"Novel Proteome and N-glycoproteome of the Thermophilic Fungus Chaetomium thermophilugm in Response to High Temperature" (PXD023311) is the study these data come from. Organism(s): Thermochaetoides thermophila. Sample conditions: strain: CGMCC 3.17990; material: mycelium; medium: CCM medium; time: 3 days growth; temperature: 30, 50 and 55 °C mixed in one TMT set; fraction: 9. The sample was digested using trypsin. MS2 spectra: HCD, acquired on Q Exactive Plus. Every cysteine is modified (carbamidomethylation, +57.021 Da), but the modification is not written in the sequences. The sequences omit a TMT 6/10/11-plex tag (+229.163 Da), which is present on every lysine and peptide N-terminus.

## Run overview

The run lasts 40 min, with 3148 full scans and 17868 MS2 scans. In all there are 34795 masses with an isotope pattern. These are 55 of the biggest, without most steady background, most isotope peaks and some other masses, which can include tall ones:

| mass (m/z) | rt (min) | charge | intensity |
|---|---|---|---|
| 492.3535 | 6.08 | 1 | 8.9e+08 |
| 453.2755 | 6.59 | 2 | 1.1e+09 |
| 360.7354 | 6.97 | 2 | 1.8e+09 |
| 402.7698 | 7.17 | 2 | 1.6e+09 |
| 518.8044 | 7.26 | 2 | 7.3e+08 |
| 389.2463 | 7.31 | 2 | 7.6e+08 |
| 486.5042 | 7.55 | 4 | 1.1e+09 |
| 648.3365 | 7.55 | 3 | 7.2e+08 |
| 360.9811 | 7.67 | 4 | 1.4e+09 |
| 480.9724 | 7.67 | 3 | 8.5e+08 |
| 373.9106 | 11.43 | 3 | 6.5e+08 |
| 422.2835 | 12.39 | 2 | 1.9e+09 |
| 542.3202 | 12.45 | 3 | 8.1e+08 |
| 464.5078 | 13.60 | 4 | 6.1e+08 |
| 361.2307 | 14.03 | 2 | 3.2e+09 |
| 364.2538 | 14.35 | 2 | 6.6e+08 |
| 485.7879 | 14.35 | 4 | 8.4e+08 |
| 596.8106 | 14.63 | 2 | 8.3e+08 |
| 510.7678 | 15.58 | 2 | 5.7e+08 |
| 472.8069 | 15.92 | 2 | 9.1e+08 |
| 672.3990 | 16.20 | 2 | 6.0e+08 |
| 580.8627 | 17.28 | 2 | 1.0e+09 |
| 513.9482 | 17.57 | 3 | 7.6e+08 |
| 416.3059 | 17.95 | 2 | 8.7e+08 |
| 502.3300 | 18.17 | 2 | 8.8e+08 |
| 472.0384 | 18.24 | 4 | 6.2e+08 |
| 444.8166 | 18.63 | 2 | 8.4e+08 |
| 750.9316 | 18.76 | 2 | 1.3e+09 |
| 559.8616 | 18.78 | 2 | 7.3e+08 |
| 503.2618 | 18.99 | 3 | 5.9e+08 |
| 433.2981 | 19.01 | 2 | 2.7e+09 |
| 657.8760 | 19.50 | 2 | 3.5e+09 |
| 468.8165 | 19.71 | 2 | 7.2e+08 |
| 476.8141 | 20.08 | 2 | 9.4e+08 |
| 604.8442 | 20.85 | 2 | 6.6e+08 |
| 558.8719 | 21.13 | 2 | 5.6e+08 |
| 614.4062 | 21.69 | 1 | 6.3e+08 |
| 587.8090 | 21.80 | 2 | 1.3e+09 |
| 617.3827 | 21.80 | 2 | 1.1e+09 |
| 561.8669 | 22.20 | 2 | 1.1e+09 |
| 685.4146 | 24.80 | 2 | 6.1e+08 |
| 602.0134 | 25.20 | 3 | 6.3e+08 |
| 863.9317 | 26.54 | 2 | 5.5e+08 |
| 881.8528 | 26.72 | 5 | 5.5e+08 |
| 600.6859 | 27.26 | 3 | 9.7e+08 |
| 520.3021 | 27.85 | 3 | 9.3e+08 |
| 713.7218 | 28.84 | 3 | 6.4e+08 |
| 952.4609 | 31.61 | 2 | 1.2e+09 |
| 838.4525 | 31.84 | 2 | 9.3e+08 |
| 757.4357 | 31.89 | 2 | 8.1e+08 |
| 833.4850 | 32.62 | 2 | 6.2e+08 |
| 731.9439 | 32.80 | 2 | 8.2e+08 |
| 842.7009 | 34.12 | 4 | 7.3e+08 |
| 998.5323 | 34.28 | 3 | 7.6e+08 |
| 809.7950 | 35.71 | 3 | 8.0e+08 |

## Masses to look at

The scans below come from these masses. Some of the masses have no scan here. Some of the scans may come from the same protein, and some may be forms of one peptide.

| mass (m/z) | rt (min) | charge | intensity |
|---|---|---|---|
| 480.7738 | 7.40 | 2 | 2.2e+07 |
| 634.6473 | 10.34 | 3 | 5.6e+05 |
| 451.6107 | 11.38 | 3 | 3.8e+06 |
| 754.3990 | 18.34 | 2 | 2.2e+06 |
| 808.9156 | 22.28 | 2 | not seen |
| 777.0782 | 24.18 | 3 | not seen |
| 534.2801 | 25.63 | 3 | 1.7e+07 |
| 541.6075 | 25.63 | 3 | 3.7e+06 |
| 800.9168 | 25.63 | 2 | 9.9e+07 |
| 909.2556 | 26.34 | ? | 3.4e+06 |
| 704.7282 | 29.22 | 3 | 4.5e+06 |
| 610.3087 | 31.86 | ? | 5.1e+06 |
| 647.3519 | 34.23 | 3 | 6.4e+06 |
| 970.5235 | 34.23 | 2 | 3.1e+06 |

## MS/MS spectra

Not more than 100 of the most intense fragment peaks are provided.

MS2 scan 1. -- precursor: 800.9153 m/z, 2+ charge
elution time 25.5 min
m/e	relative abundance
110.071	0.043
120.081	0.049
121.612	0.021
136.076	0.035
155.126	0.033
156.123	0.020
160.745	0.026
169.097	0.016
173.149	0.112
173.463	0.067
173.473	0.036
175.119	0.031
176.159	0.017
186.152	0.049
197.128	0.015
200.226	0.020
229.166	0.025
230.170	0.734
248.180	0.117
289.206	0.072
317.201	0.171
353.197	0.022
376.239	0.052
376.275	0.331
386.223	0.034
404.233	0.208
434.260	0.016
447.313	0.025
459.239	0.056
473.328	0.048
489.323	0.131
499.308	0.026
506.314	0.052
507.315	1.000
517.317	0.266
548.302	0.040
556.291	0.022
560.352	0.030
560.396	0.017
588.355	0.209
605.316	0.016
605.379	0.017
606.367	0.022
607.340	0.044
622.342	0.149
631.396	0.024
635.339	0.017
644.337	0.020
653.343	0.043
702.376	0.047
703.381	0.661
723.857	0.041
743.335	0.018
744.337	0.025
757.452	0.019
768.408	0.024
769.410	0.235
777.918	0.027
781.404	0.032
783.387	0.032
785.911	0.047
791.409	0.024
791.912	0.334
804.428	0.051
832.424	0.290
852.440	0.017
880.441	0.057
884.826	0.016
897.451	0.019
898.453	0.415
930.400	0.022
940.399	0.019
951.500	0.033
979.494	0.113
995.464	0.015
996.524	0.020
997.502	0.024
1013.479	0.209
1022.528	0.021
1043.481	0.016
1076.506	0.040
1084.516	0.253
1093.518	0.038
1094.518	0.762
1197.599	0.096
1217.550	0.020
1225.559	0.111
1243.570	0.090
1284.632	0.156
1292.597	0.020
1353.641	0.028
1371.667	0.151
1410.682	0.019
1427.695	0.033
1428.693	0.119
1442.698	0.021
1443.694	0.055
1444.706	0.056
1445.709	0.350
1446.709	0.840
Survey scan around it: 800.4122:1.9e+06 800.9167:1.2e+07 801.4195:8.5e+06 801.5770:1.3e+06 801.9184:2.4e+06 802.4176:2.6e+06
Ion assignments:
y1 376.275
y2 507.315
y3 622.342
y4 769.410
y5 898.453
y6 1013.479
y7 1084.516
y8 1197.599
y9 1284.632
b1 317.201
b2 404.233
b3 517.317
b4 588.355
b5 703.381
b6 832.424
b7 979.494
b8 1094.518
b9 1225.559
y3-NH3 605.316
y5-H2O 880.441
y6-H2O 995.464
b2-H2O 386.223
b3-H2O 499.308
b8-H2O 1076.506
a1 289.206
a2 376.239
a3 489.323
a6 804.428
a7 951.500
parent-H2O++ 791.912
imm(F) 120.081
tag ion 230.170
Suggested sequence: SSLADEFDMK
Probability correct: 99%
Source protein: Putative nicotinamide mononucleotide transmembrane transporter protein (CTHT_0050380, G0SD11, Chaetomium thermophilum)

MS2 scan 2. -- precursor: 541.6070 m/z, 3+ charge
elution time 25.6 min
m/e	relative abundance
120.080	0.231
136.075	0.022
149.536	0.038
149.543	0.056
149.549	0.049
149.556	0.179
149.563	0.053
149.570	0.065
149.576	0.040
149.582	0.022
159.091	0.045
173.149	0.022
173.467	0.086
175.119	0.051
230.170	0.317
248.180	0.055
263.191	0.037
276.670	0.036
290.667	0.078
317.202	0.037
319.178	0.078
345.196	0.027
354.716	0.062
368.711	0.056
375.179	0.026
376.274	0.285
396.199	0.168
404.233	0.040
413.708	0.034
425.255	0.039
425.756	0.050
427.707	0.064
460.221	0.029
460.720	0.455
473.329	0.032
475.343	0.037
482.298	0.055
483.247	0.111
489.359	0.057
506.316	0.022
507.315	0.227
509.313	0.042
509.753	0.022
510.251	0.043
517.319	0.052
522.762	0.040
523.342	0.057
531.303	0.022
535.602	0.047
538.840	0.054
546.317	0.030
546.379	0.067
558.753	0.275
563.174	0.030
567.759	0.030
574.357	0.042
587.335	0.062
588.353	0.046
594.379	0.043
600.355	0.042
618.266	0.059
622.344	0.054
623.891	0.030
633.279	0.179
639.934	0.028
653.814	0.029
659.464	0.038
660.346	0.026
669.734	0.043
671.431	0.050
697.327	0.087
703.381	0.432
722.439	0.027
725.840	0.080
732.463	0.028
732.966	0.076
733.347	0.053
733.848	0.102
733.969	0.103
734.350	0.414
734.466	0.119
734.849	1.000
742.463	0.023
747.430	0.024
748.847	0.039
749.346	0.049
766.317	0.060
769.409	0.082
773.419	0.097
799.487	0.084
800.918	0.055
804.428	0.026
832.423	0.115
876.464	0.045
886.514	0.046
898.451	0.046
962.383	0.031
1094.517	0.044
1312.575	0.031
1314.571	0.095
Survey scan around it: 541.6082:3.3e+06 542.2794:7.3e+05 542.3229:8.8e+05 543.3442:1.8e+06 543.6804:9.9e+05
Against scan 1, this peptide measures about 21.98 Da heavier. The peaks in common include that scan's b2, b3, b4, b5, y1, y2, y3 and y4.
Ion assignments:
y1 376.274
y2 507.315
y3 622.344
y4 769.409
y5++ 460.720
y9++ 653.814
b1 317.202
b2 404.233
b3 517.319
b4 588.353
b5 703.381
parent-H2O+++ 535.602
imm(F) 120.080
tag ion 230.170
Suggested sequence: SSLADEFDMK with a sodium ion in place of a proton (+21.982 Da) (unlocalised)
Probability correct: 90%
Source protein: Putative nicotinamide mononucleotide transmembrane transporter protein (CTHT_0050380, G0SD11, Chaetomium thermophilum)

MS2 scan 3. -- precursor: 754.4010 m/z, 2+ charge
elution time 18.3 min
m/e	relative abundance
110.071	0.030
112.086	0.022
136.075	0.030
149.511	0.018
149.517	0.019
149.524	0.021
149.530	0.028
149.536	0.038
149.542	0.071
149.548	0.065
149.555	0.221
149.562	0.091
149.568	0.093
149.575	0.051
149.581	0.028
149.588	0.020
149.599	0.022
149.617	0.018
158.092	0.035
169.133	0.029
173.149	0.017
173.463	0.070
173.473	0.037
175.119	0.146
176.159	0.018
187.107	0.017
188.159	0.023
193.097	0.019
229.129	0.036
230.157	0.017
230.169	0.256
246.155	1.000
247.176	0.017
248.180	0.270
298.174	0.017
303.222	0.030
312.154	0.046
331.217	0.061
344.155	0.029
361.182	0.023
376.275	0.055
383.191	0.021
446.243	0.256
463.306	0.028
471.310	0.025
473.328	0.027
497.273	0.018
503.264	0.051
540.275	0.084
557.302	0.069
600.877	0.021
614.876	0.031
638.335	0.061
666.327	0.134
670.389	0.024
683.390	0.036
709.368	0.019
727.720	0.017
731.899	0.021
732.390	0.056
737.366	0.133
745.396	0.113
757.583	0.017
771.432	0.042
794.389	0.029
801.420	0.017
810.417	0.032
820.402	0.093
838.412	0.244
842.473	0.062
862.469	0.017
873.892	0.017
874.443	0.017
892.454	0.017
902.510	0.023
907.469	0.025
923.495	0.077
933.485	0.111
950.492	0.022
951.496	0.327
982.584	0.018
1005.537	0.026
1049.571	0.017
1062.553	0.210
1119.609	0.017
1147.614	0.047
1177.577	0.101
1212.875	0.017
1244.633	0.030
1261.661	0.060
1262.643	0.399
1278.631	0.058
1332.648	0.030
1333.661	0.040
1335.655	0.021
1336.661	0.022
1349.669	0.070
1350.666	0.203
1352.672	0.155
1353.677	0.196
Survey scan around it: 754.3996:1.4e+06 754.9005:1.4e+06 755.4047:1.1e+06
Ion assignments:
y1 175.119
y2 246.155
y3 361.182
y5 557.302
y6 670.389
y7 771.432
y8 842.473
y9 1005.537
y10 1062.553
y11 1177.577
b1 331.217
b2 446.243
b3 503.264
b4 666.327
b5 737.366
b6 838.412
b7 951.496
b9 1147.614
b10 1262.643
y1-NH3 158.092
y2-NH3 229.129
y3-NH3 344.155
y5-NH3 540.275
b6-H2O 820.402
b7-H2O 933.485
b10-H2O 1244.633
a1 303.222
a4 638.335
a5 709.368
a6 810.417
a7 923.495
parent-H2O++ 745.396
internal-PVD 312.154
internal-PVDA 383.191
imm(R-NH3) 112.086
imm(Y) 136.075
tag ion 230.169
Suggested sequence: TDGYATLPVDAR
Probability correct: 99%
Source protein: Anthranilate synthase component I-like protein (CTHT_0045450, G0S9D5, Chaetomium thermophilum)

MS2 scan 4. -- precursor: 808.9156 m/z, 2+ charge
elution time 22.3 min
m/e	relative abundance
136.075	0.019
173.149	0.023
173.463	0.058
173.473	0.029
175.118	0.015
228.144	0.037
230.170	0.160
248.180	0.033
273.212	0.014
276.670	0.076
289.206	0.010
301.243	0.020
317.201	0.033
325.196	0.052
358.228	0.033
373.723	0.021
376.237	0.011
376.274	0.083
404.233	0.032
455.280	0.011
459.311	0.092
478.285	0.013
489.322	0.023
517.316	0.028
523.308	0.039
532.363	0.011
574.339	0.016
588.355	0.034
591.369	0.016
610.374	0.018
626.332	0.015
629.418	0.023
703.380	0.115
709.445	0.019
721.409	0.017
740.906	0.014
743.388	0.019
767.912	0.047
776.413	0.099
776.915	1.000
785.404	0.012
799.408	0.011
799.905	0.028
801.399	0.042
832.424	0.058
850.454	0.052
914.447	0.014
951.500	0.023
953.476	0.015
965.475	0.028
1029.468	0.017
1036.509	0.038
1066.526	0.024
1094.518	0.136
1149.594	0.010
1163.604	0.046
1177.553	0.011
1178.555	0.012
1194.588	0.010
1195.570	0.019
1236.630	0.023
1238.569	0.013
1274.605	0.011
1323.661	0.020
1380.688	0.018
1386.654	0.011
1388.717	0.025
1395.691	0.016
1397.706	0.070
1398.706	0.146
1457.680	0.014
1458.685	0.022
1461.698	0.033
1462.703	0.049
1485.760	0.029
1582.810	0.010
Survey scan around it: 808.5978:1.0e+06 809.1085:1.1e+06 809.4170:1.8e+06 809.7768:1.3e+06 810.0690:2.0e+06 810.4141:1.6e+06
Compared with scan 1, the neutral mass is about 16.00 Da heavier. Recurring here: scan 1's b1, b2, b3, b4, b5, b6, b8 and y1. Moved by the same mass: scan 1's y2 to 523.308, y4 to 785.404, y5 to 914.447, y6 to 1029.468.
Ion assignments:
y1 376.274
y2 523.308
y4 785.404
y5 914.447
y6 1029.468
b1 317.201
b2 404.233
b3 517.316
b4 588.355
b5 703.380
b6 832.424
b8 1094.518
y2-CH4SO 459.311
y3-CH4SO 574.339
y4-CH4SO 721.409
y5-CH4SO 850.454
y6-CH4SO 965.475
y7-CH4SO 1036.509
y8-CH4SO 1149.594
y9-CH4SO 1236.630
b9-CH4SO 1177.553
a1 289.206
a2 376.237
a3 489.322
a8 1066.526
parent-CH4SO++ 776.915
parent-H2O++ 799.905
tag ion 230.170
b9-CH4SO M+1 1178.555
Suggested sequence: SSLADEFDM(+15.99)K
Probability correct: 99%
Source protein: Putative nicotinamide mononucleotide transmembrane transporter protein (CTHT_0050380, G0SD11, Chaetomium thermophilum)

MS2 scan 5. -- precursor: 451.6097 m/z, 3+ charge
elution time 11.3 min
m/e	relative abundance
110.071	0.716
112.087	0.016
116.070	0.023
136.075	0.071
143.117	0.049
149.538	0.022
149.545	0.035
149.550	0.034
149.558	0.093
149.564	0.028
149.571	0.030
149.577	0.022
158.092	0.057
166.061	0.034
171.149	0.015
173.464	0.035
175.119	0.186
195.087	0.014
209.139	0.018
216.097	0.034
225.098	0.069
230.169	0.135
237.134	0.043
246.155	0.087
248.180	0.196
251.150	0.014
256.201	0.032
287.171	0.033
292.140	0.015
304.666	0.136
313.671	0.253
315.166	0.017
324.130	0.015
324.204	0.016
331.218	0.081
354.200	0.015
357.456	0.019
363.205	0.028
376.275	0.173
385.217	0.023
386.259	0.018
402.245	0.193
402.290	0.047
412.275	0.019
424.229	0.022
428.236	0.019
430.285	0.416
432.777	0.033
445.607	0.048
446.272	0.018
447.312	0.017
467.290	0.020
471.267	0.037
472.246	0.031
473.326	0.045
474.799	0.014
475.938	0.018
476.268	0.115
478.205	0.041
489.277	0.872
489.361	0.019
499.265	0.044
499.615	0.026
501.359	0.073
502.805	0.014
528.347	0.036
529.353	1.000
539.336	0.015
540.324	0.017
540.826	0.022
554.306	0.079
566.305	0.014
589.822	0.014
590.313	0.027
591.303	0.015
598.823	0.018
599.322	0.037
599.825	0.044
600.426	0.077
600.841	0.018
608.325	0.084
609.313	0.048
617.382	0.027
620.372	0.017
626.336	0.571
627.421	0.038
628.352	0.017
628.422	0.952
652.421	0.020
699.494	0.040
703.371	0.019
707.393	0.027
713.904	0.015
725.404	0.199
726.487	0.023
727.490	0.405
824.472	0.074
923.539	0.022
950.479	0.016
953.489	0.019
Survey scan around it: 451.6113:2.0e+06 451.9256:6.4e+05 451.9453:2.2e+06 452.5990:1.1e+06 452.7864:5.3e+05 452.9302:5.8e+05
Ion assignments:
y1 175.119
y4 402.245
y5 489.277
y6 626.336
y6++ 313.671
y7 725.404
y7++ 363.205
y8 824.472
y9 923.539
b1 331.218
b2 430.285
b3 529.353
b4 628.422
b5 727.490
b6++ 432.777
b9++ 540.324
y1-NH3 158.092
y4-NH3 385.217
y5-H2O 471.267
y5-NH3 472.246
y6-H2O 608.325
y6-NH3 609.313
y6-H2O++ 304.666
y7-H2O 707.393
y7-H2O++ 354.200
b2-H2O 412.275
b7-H2O++ 467.290
b8-H2O++ 502.805
a2 402.290
a3 501.359
a4 600.426
a5 699.494
parent-H2O+++ 445.607
internal-VH-CO 209.139
internal-SAG 216.097
internal-HS 225.098
internal-VH 237.134
internal-SAGV 315.166
imm(H) 110.071
imm(R-NH3) 112.087
tag ion 230.169
b9++ M+1 540.826
Suggested sequence: TVVVVHSAGVR
Probability correct: 99%
Source protein: Beta-glucosidase cel3A (CTHT_0046670, G0S9P9, Chaetomium thermophilum)

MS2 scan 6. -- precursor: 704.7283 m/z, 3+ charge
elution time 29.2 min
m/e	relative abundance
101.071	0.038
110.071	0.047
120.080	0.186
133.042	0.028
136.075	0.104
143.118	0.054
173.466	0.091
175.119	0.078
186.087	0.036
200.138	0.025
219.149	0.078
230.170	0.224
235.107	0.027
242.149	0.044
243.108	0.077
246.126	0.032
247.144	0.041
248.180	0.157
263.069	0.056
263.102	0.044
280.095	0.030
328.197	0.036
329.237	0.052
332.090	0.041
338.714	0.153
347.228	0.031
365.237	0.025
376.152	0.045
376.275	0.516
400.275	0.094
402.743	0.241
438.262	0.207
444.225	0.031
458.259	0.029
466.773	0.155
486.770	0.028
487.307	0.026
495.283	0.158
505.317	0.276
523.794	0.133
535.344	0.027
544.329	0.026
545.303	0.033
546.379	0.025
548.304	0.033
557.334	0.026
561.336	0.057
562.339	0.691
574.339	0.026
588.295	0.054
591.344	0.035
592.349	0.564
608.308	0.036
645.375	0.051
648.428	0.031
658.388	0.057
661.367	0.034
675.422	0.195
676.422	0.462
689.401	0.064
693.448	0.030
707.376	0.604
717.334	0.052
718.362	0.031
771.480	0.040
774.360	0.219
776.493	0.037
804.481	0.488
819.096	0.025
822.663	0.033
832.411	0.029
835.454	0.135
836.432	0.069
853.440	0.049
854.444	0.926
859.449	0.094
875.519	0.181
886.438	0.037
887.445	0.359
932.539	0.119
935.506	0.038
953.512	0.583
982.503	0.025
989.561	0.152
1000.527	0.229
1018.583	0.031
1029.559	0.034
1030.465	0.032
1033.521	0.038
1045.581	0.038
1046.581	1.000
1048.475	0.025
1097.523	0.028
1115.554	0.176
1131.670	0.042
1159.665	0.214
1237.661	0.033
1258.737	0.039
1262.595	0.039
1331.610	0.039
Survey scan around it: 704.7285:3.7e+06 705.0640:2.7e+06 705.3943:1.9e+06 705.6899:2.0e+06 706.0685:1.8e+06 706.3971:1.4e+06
Ion assignments:
y1 376.275
y2 505.317
y3 592.349
y4 707.376
y5 854.444
y6 953.512
y10 1237.661
b1 329.237
b2 400.275
b4 676.422
b5 804.481
b6 875.519
b7 932.539
b8 989.561
b9 1046.581
b10 1159.665
b11 1258.737
y2-H2O 487.307
y3-H2O 574.339
y5-H2O 836.432
y6-H2O 935.506
b9-NH3 1029.559
a3 535.344
a4 648.428
a9 1018.583
a10 1131.670
internal-AGG 186.087
internal-VF-CO 219.149
internal-AY 235.107
internal-LQ 242.149
internal-AGGG 243.108
internal-VF 247.144
internal-FD 263.102
imm(Q) 101.071
imm(F) 120.080
imm(Y) 136.075
tag ion 230.170
Suggested sequence: VAYLQAGGGIVFDSEK
Probability correct: 99%
Source protein: Anthranilate synthase component I-like protein (CTHT_0045450, G0S9D5, Chaetomium thermophilum)

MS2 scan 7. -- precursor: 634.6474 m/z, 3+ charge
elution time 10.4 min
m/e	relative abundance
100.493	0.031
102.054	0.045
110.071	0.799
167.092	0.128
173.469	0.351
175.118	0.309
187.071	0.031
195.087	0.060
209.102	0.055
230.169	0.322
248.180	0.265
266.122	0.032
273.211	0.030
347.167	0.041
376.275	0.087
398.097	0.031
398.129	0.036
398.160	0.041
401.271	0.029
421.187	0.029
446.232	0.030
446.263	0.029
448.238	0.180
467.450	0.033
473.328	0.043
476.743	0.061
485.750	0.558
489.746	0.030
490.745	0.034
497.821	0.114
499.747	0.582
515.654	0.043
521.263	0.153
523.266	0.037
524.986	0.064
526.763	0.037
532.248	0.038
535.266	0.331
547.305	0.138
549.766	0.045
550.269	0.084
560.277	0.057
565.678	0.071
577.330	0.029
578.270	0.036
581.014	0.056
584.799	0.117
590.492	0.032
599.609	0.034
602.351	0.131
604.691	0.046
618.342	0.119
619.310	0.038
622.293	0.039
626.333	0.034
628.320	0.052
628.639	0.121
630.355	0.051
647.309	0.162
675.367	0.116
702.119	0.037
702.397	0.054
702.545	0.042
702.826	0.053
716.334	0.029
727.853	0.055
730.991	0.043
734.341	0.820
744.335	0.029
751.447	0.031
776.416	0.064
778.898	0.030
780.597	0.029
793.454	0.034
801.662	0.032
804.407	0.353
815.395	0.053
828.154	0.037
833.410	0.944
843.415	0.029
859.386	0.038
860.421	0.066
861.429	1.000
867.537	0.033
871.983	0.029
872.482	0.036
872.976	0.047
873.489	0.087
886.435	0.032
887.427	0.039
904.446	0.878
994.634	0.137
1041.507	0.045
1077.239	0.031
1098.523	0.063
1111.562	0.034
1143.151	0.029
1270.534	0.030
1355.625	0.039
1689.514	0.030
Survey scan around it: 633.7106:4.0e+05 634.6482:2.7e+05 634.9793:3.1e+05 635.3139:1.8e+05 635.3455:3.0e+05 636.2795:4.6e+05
Ion assignments:
y1 175.118
y3 347.167
y4 446.232
y5 560.277
y6 647.309
y7 734.341
y8 833.410
y9 904.446
y10 1041.507
y11 1098.523
y11++ 549.766
y14 1355.625
y15++ 727.853
b1 448.238
b2 547.305
b3 618.342
b4 675.367
b5 804.407
b6 861.429
b7++ 499.747
b8++ 535.266
b9++ 584.799
b10++ 628.320
y7-H2O 716.334
y8-H2O 815.395
y9-H2O 886.435
y9-NH3 887.427
b6-H2O 843.415
b7-H2O++ 490.745
b10-H2O++ 619.310
a5 776.416
parent-H2O+++ 628.639
internal-GH-CO 167.092
internal-GE 187.071
internal-GH 195.087
internal-HA 209.102
internal-GHA 266.122
imm(E) 102.054
imm(H) 110.071
tag ion 230.169
Suggested sequence: W(+31.99)VAGEGHAVSSNVGDR
Probability correct: 90%
Source protein: Beta-glucosidase cel3A (CTHT_0046670, G0S9P9, Chaetomium thermophilum)

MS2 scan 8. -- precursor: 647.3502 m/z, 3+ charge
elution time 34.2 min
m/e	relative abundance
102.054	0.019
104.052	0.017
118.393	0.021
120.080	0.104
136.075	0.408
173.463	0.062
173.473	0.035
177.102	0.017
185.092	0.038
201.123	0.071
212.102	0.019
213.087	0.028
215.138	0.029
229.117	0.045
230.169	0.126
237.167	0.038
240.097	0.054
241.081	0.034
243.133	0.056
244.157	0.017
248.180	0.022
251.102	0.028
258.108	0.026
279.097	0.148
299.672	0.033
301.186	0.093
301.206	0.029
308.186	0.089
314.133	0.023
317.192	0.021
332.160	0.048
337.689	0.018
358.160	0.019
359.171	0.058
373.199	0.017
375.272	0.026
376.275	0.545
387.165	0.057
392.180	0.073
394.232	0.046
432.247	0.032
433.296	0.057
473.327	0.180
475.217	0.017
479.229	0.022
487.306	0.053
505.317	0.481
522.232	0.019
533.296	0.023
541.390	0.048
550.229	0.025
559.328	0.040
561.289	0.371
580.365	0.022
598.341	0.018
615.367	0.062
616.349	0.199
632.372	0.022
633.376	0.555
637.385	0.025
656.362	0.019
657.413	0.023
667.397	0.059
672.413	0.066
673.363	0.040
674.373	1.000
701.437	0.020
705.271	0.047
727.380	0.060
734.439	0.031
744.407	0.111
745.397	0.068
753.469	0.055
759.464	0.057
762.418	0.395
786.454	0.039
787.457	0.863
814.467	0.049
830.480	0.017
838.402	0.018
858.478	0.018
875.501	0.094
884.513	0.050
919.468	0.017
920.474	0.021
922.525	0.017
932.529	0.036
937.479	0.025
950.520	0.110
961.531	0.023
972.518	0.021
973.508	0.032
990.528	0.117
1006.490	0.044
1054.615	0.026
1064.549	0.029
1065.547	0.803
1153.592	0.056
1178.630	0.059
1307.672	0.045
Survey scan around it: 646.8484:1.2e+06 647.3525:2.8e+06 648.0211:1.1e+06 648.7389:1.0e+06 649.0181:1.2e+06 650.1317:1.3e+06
Ion assignments:
y1 376.275
y2 505.317
y3 633.376
y3++ 317.192
y4 762.418
y5 875.501
y6 990.528
y7 1153.592
b1 301.206
b2 432.247
b3 561.289
b4 674.373
b5 787.457
b6 950.520
b7 1065.547
b8 1178.630
b9 1307.672
y2-H2O 487.306
y2-H2O++ 244.157
y3-H2O 615.367
y3-NH3 616.349
y3-H2O++ 308.186
y4-H2O 744.407
y4-NH3 745.397
y4-NH3++ 373.199
y5-NH3 858.478
y6-H2O 972.518
y6-NH3 973.508
b4-H2O 656.362
a3 533.296
a5 759.464
a6 922.525
internal-DL-CO 201.123
internal-EL-CO 215.138
internal-DL 229.117
internal-EQ-H2O 240.097
internal-EL 243.133
internal-YD-CO 251.102
internal-EQ 258.108
internal-YD 279.097
internal-DLE 358.160
internal-IYD 392.180
imm(E) 102.054
imm(M) 104.052
imm(Y) 136.075
tag ion 230.169
Suggested sequence: AMELIYDLEQEK
Probability correct: 99%
Source protein: Anthranilate synthase component I-like protein (CTHT_0045450, G0S9D5, Chaetomium thermophilum)
Probably mixed in: SIEIPYPAVFWACR/3 at m/z 646.68, with b3 559.328, b4 672.413, y6 838.402, b6 932.529, y8 1006.490

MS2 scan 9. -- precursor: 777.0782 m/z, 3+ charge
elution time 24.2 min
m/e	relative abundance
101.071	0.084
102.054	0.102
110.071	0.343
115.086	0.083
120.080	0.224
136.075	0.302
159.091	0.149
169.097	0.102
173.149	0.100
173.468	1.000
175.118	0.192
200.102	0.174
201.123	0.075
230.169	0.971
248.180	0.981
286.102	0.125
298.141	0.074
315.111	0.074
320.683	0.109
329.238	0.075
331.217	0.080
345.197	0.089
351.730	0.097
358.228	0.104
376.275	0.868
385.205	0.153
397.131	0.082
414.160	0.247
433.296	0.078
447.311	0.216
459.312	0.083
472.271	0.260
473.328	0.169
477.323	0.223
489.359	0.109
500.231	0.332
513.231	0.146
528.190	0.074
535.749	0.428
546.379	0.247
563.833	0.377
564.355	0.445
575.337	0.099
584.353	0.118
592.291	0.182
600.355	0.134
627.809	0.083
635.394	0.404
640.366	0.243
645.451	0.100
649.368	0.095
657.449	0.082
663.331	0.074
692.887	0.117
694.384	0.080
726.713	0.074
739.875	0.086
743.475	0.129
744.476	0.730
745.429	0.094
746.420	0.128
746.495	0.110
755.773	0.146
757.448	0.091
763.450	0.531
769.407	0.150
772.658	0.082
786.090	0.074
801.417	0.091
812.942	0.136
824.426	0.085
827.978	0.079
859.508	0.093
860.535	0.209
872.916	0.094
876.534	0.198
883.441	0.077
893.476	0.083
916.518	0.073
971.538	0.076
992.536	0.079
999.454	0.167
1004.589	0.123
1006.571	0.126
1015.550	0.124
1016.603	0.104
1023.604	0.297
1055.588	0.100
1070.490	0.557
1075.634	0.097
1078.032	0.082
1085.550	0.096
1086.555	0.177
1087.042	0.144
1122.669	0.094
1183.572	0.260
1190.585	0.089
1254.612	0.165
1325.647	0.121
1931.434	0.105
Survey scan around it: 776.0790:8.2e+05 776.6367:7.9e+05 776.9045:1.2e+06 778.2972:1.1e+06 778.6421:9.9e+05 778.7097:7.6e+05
Ion assignments:
y1 376.275
y2 477.323
y3 564.355
y4 635.394
y5 763.450
y6 876.534
y7 1004.589
y8 1075.634
b2 358.228
b3 472.271
b5 640.366
b6 769.407
b8 999.454
b9 1070.490
b10 1183.572
b11 1254.612
b12 1325.647
y2-H2O 459.312
y5-H2O 745.429
y5-NH3 746.420
y6-NH3 859.508
internal-PAE 298.141
internal-PAEDD 528.190
imm(Q) 101.071
imm(E) 102.054
tag ion 230.169
Suggested sequence: GANPAEDDALAAQLQASTK
Probability correct: 90%
Source protein: Anthranilate synthase component I-like protein (CTHT_0045450, G0S9D5, Chaetomium thermophilum)

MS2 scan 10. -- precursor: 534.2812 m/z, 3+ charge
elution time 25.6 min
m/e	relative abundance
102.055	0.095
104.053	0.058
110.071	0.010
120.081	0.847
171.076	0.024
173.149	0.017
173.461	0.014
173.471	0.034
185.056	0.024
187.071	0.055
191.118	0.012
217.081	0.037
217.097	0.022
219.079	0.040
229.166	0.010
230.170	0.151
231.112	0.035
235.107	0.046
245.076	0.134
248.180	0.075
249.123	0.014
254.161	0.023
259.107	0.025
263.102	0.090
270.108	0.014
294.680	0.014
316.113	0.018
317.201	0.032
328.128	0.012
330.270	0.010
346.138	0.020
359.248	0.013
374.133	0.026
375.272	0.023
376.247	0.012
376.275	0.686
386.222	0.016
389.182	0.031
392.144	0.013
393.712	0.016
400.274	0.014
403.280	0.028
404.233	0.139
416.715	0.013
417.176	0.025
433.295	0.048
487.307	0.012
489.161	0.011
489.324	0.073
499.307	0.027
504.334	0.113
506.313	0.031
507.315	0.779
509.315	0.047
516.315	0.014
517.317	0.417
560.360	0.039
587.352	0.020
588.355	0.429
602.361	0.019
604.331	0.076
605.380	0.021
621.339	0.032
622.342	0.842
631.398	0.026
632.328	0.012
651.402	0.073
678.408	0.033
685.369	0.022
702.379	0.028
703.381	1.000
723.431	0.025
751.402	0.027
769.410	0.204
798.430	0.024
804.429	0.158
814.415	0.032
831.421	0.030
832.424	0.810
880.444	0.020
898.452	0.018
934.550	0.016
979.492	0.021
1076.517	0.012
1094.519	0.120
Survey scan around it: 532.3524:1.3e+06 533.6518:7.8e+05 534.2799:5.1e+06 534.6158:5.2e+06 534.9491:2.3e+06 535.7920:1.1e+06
Same neutral mass as scan 1, at another charge and at about the same time. Shared peaks include scan 1's b6, b7, b8, y1, y2, y3, y4 and y5.
Ion assignments:
y1 376.275
y2 507.315
y2++ 254.161
y3 622.342
y4 769.410
y5 898.452
b1 317.201
b2 404.233
b3 517.317
b4 588.355
b5 703.381
b6 832.424
b7 979.492
b8 1094.519
y1-NH3 359.248
y3-H2O 604.331
y4-H2O 751.402
y5-H2O 880.444
b2-H2O 386.222
b3-H2O 499.307
b5-H2O 685.369
b6-H2O 814.415
b8-H2O 1076.517
a3 489.324
a4 560.360
a6 804.429
internal-AD 187.071
internal-DE-CO 217.081
internal-FD-CO 235.107
internal-DE 245.076
internal-FD 263.102
internal-ADE 316.113
internal-DEF-H2O 374.133
internal-DEF 392.144
imm(E) 102.055
imm(M) 104.053
imm(F) 120.081
tag ion 230.170
Suggested sequence: SSLADEFDMK
Probability correct: 99%
Source protein: Putative nicotinamide mononucleotide transmembrane transporter protein (CTHT_0050380, G0SD11, Chaetomium thermophilum)

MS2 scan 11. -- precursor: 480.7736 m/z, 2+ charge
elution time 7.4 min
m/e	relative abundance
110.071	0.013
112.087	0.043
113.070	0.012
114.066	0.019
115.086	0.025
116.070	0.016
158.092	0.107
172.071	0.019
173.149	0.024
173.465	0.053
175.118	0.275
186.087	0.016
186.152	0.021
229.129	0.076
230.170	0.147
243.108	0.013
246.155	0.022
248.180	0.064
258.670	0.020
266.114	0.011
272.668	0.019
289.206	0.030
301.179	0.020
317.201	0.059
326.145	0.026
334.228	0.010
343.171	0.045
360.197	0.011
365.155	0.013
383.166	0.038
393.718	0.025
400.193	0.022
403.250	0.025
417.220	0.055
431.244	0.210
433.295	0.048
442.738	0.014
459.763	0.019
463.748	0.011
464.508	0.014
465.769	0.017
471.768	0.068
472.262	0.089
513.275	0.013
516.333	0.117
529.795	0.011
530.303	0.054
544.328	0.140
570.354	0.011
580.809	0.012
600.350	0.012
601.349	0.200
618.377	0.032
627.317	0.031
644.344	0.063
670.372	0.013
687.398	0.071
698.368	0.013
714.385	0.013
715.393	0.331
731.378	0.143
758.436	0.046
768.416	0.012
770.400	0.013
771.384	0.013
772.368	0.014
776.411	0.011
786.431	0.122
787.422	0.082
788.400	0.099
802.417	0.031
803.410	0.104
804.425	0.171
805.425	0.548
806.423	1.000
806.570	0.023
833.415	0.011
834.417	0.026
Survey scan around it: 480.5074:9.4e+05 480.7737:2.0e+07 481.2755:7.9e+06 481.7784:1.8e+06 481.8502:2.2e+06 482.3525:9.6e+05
Ion assignments:
y1 175.118
y2 246.155
y3 360.197
y4 417.220
y5 530.303
y6 644.344
b1 317.201
b2 431.244
b3 544.328
b4 601.349
b5 715.393
b6 786.431
y1-NH3 158.092
y2-NH3 229.129
y3-NH3 343.171
y4-NH3 400.193
y5-NH3 513.275
y6-NH3 627.317
b5-NH3 698.368
b6-H2O 768.416
a1 289.206
a2 403.250
a3 516.333
a5 687.398
a6 758.436
parent-H2O++ 471.768
parent-NH3++ 472.262
internal-GNA 243.108
imm(R-NH3) 112.087
tag ion 230.170
Suggested sequence: SNIGNAR
Probability correct: 99%
Source protein: Putative nicotinamide mononucleotide transmembrane transporter protein (CTHT_0050380, G0SD11, Chaetomium thermophilum)

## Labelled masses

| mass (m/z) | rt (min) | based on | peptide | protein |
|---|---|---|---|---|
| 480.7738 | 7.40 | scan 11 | SNIGNAR | Putative nicotinamide mononucleotide transmembrane transporter protein (G0SD11) |
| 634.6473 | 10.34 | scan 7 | W(+31.99)VAGEGHAVSSNVGDR | Beta-glucosidase cel3A (G0S9P9) |
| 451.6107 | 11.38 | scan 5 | TVVVVHSAGVR | Beta-glucosidase cel3A (G0S9P9) |
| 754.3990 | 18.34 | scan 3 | TDGYATLPVDAR | Anthranilate synthase component I-like protein (G0S9D5) |
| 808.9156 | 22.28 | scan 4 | SSLADEFDM(+15.99)K | Putative nicotinamide mononucleotide transmembrane transporter protein (G0SD11) |
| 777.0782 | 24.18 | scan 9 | GANPAEDDALAAQLQASTK | Anthranilate synthase component I-like protein (G0S9D5) |
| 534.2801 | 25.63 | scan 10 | SSLADEFDMK | Putative nicotinamide mononucleotide transmembrane transporter protein (G0SD11) |
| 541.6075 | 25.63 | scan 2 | SSLADEFDMK, carrying a sodium ion in place of a proton (+21.982 Da) at an undetermined site | Putative nicotinamide mononucleotide transmembrane transporter protein (G0SD11) |
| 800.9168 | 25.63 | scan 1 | SSLADEFDMK | Putative nicotinamide mononucleotide transmembrane transporter protein (G0SD11) |
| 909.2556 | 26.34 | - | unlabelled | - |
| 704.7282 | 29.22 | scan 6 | VAYLQAGGGIVFDSEK | Anthranilate synthase component I-like protein (G0S9D5) |
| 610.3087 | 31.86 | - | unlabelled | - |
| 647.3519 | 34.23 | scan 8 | AMELIYDLEQEK | Anthranilate synthase component I-like protein (G0S9D5) |
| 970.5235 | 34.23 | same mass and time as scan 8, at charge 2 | AMELIYDLEQEK | Anthranilate synthase component I-like protein (G0S9D5) |

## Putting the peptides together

- Scans 1, 2, 4, 10 and 11: 2 peptides of Putative nicotinamide mononucleotide transmembrane transporter protein (CTHT_0050380, G0SD11, Chaetomium thermophilum). These scans cover residues 73-79 and 267-276 of its 505 residues.
- Scans 3, 6, 8 and 9: 4 peptides of Anthranilate synthase component I-like protein (CTHT_0045450, G0S9D5, Chaetomium thermophilum). These scans cover residues 517-528, 555-573, 650-661 and 707-722 of its 781 residues.
- Scans 5 and 7: 2 peptides of Beta-glucosidase cel3A (CTHT_0046670, G0S9P9, Chaetomium thermophilum). These scans cover residues 255-270 and 565-575 of its 827 residues.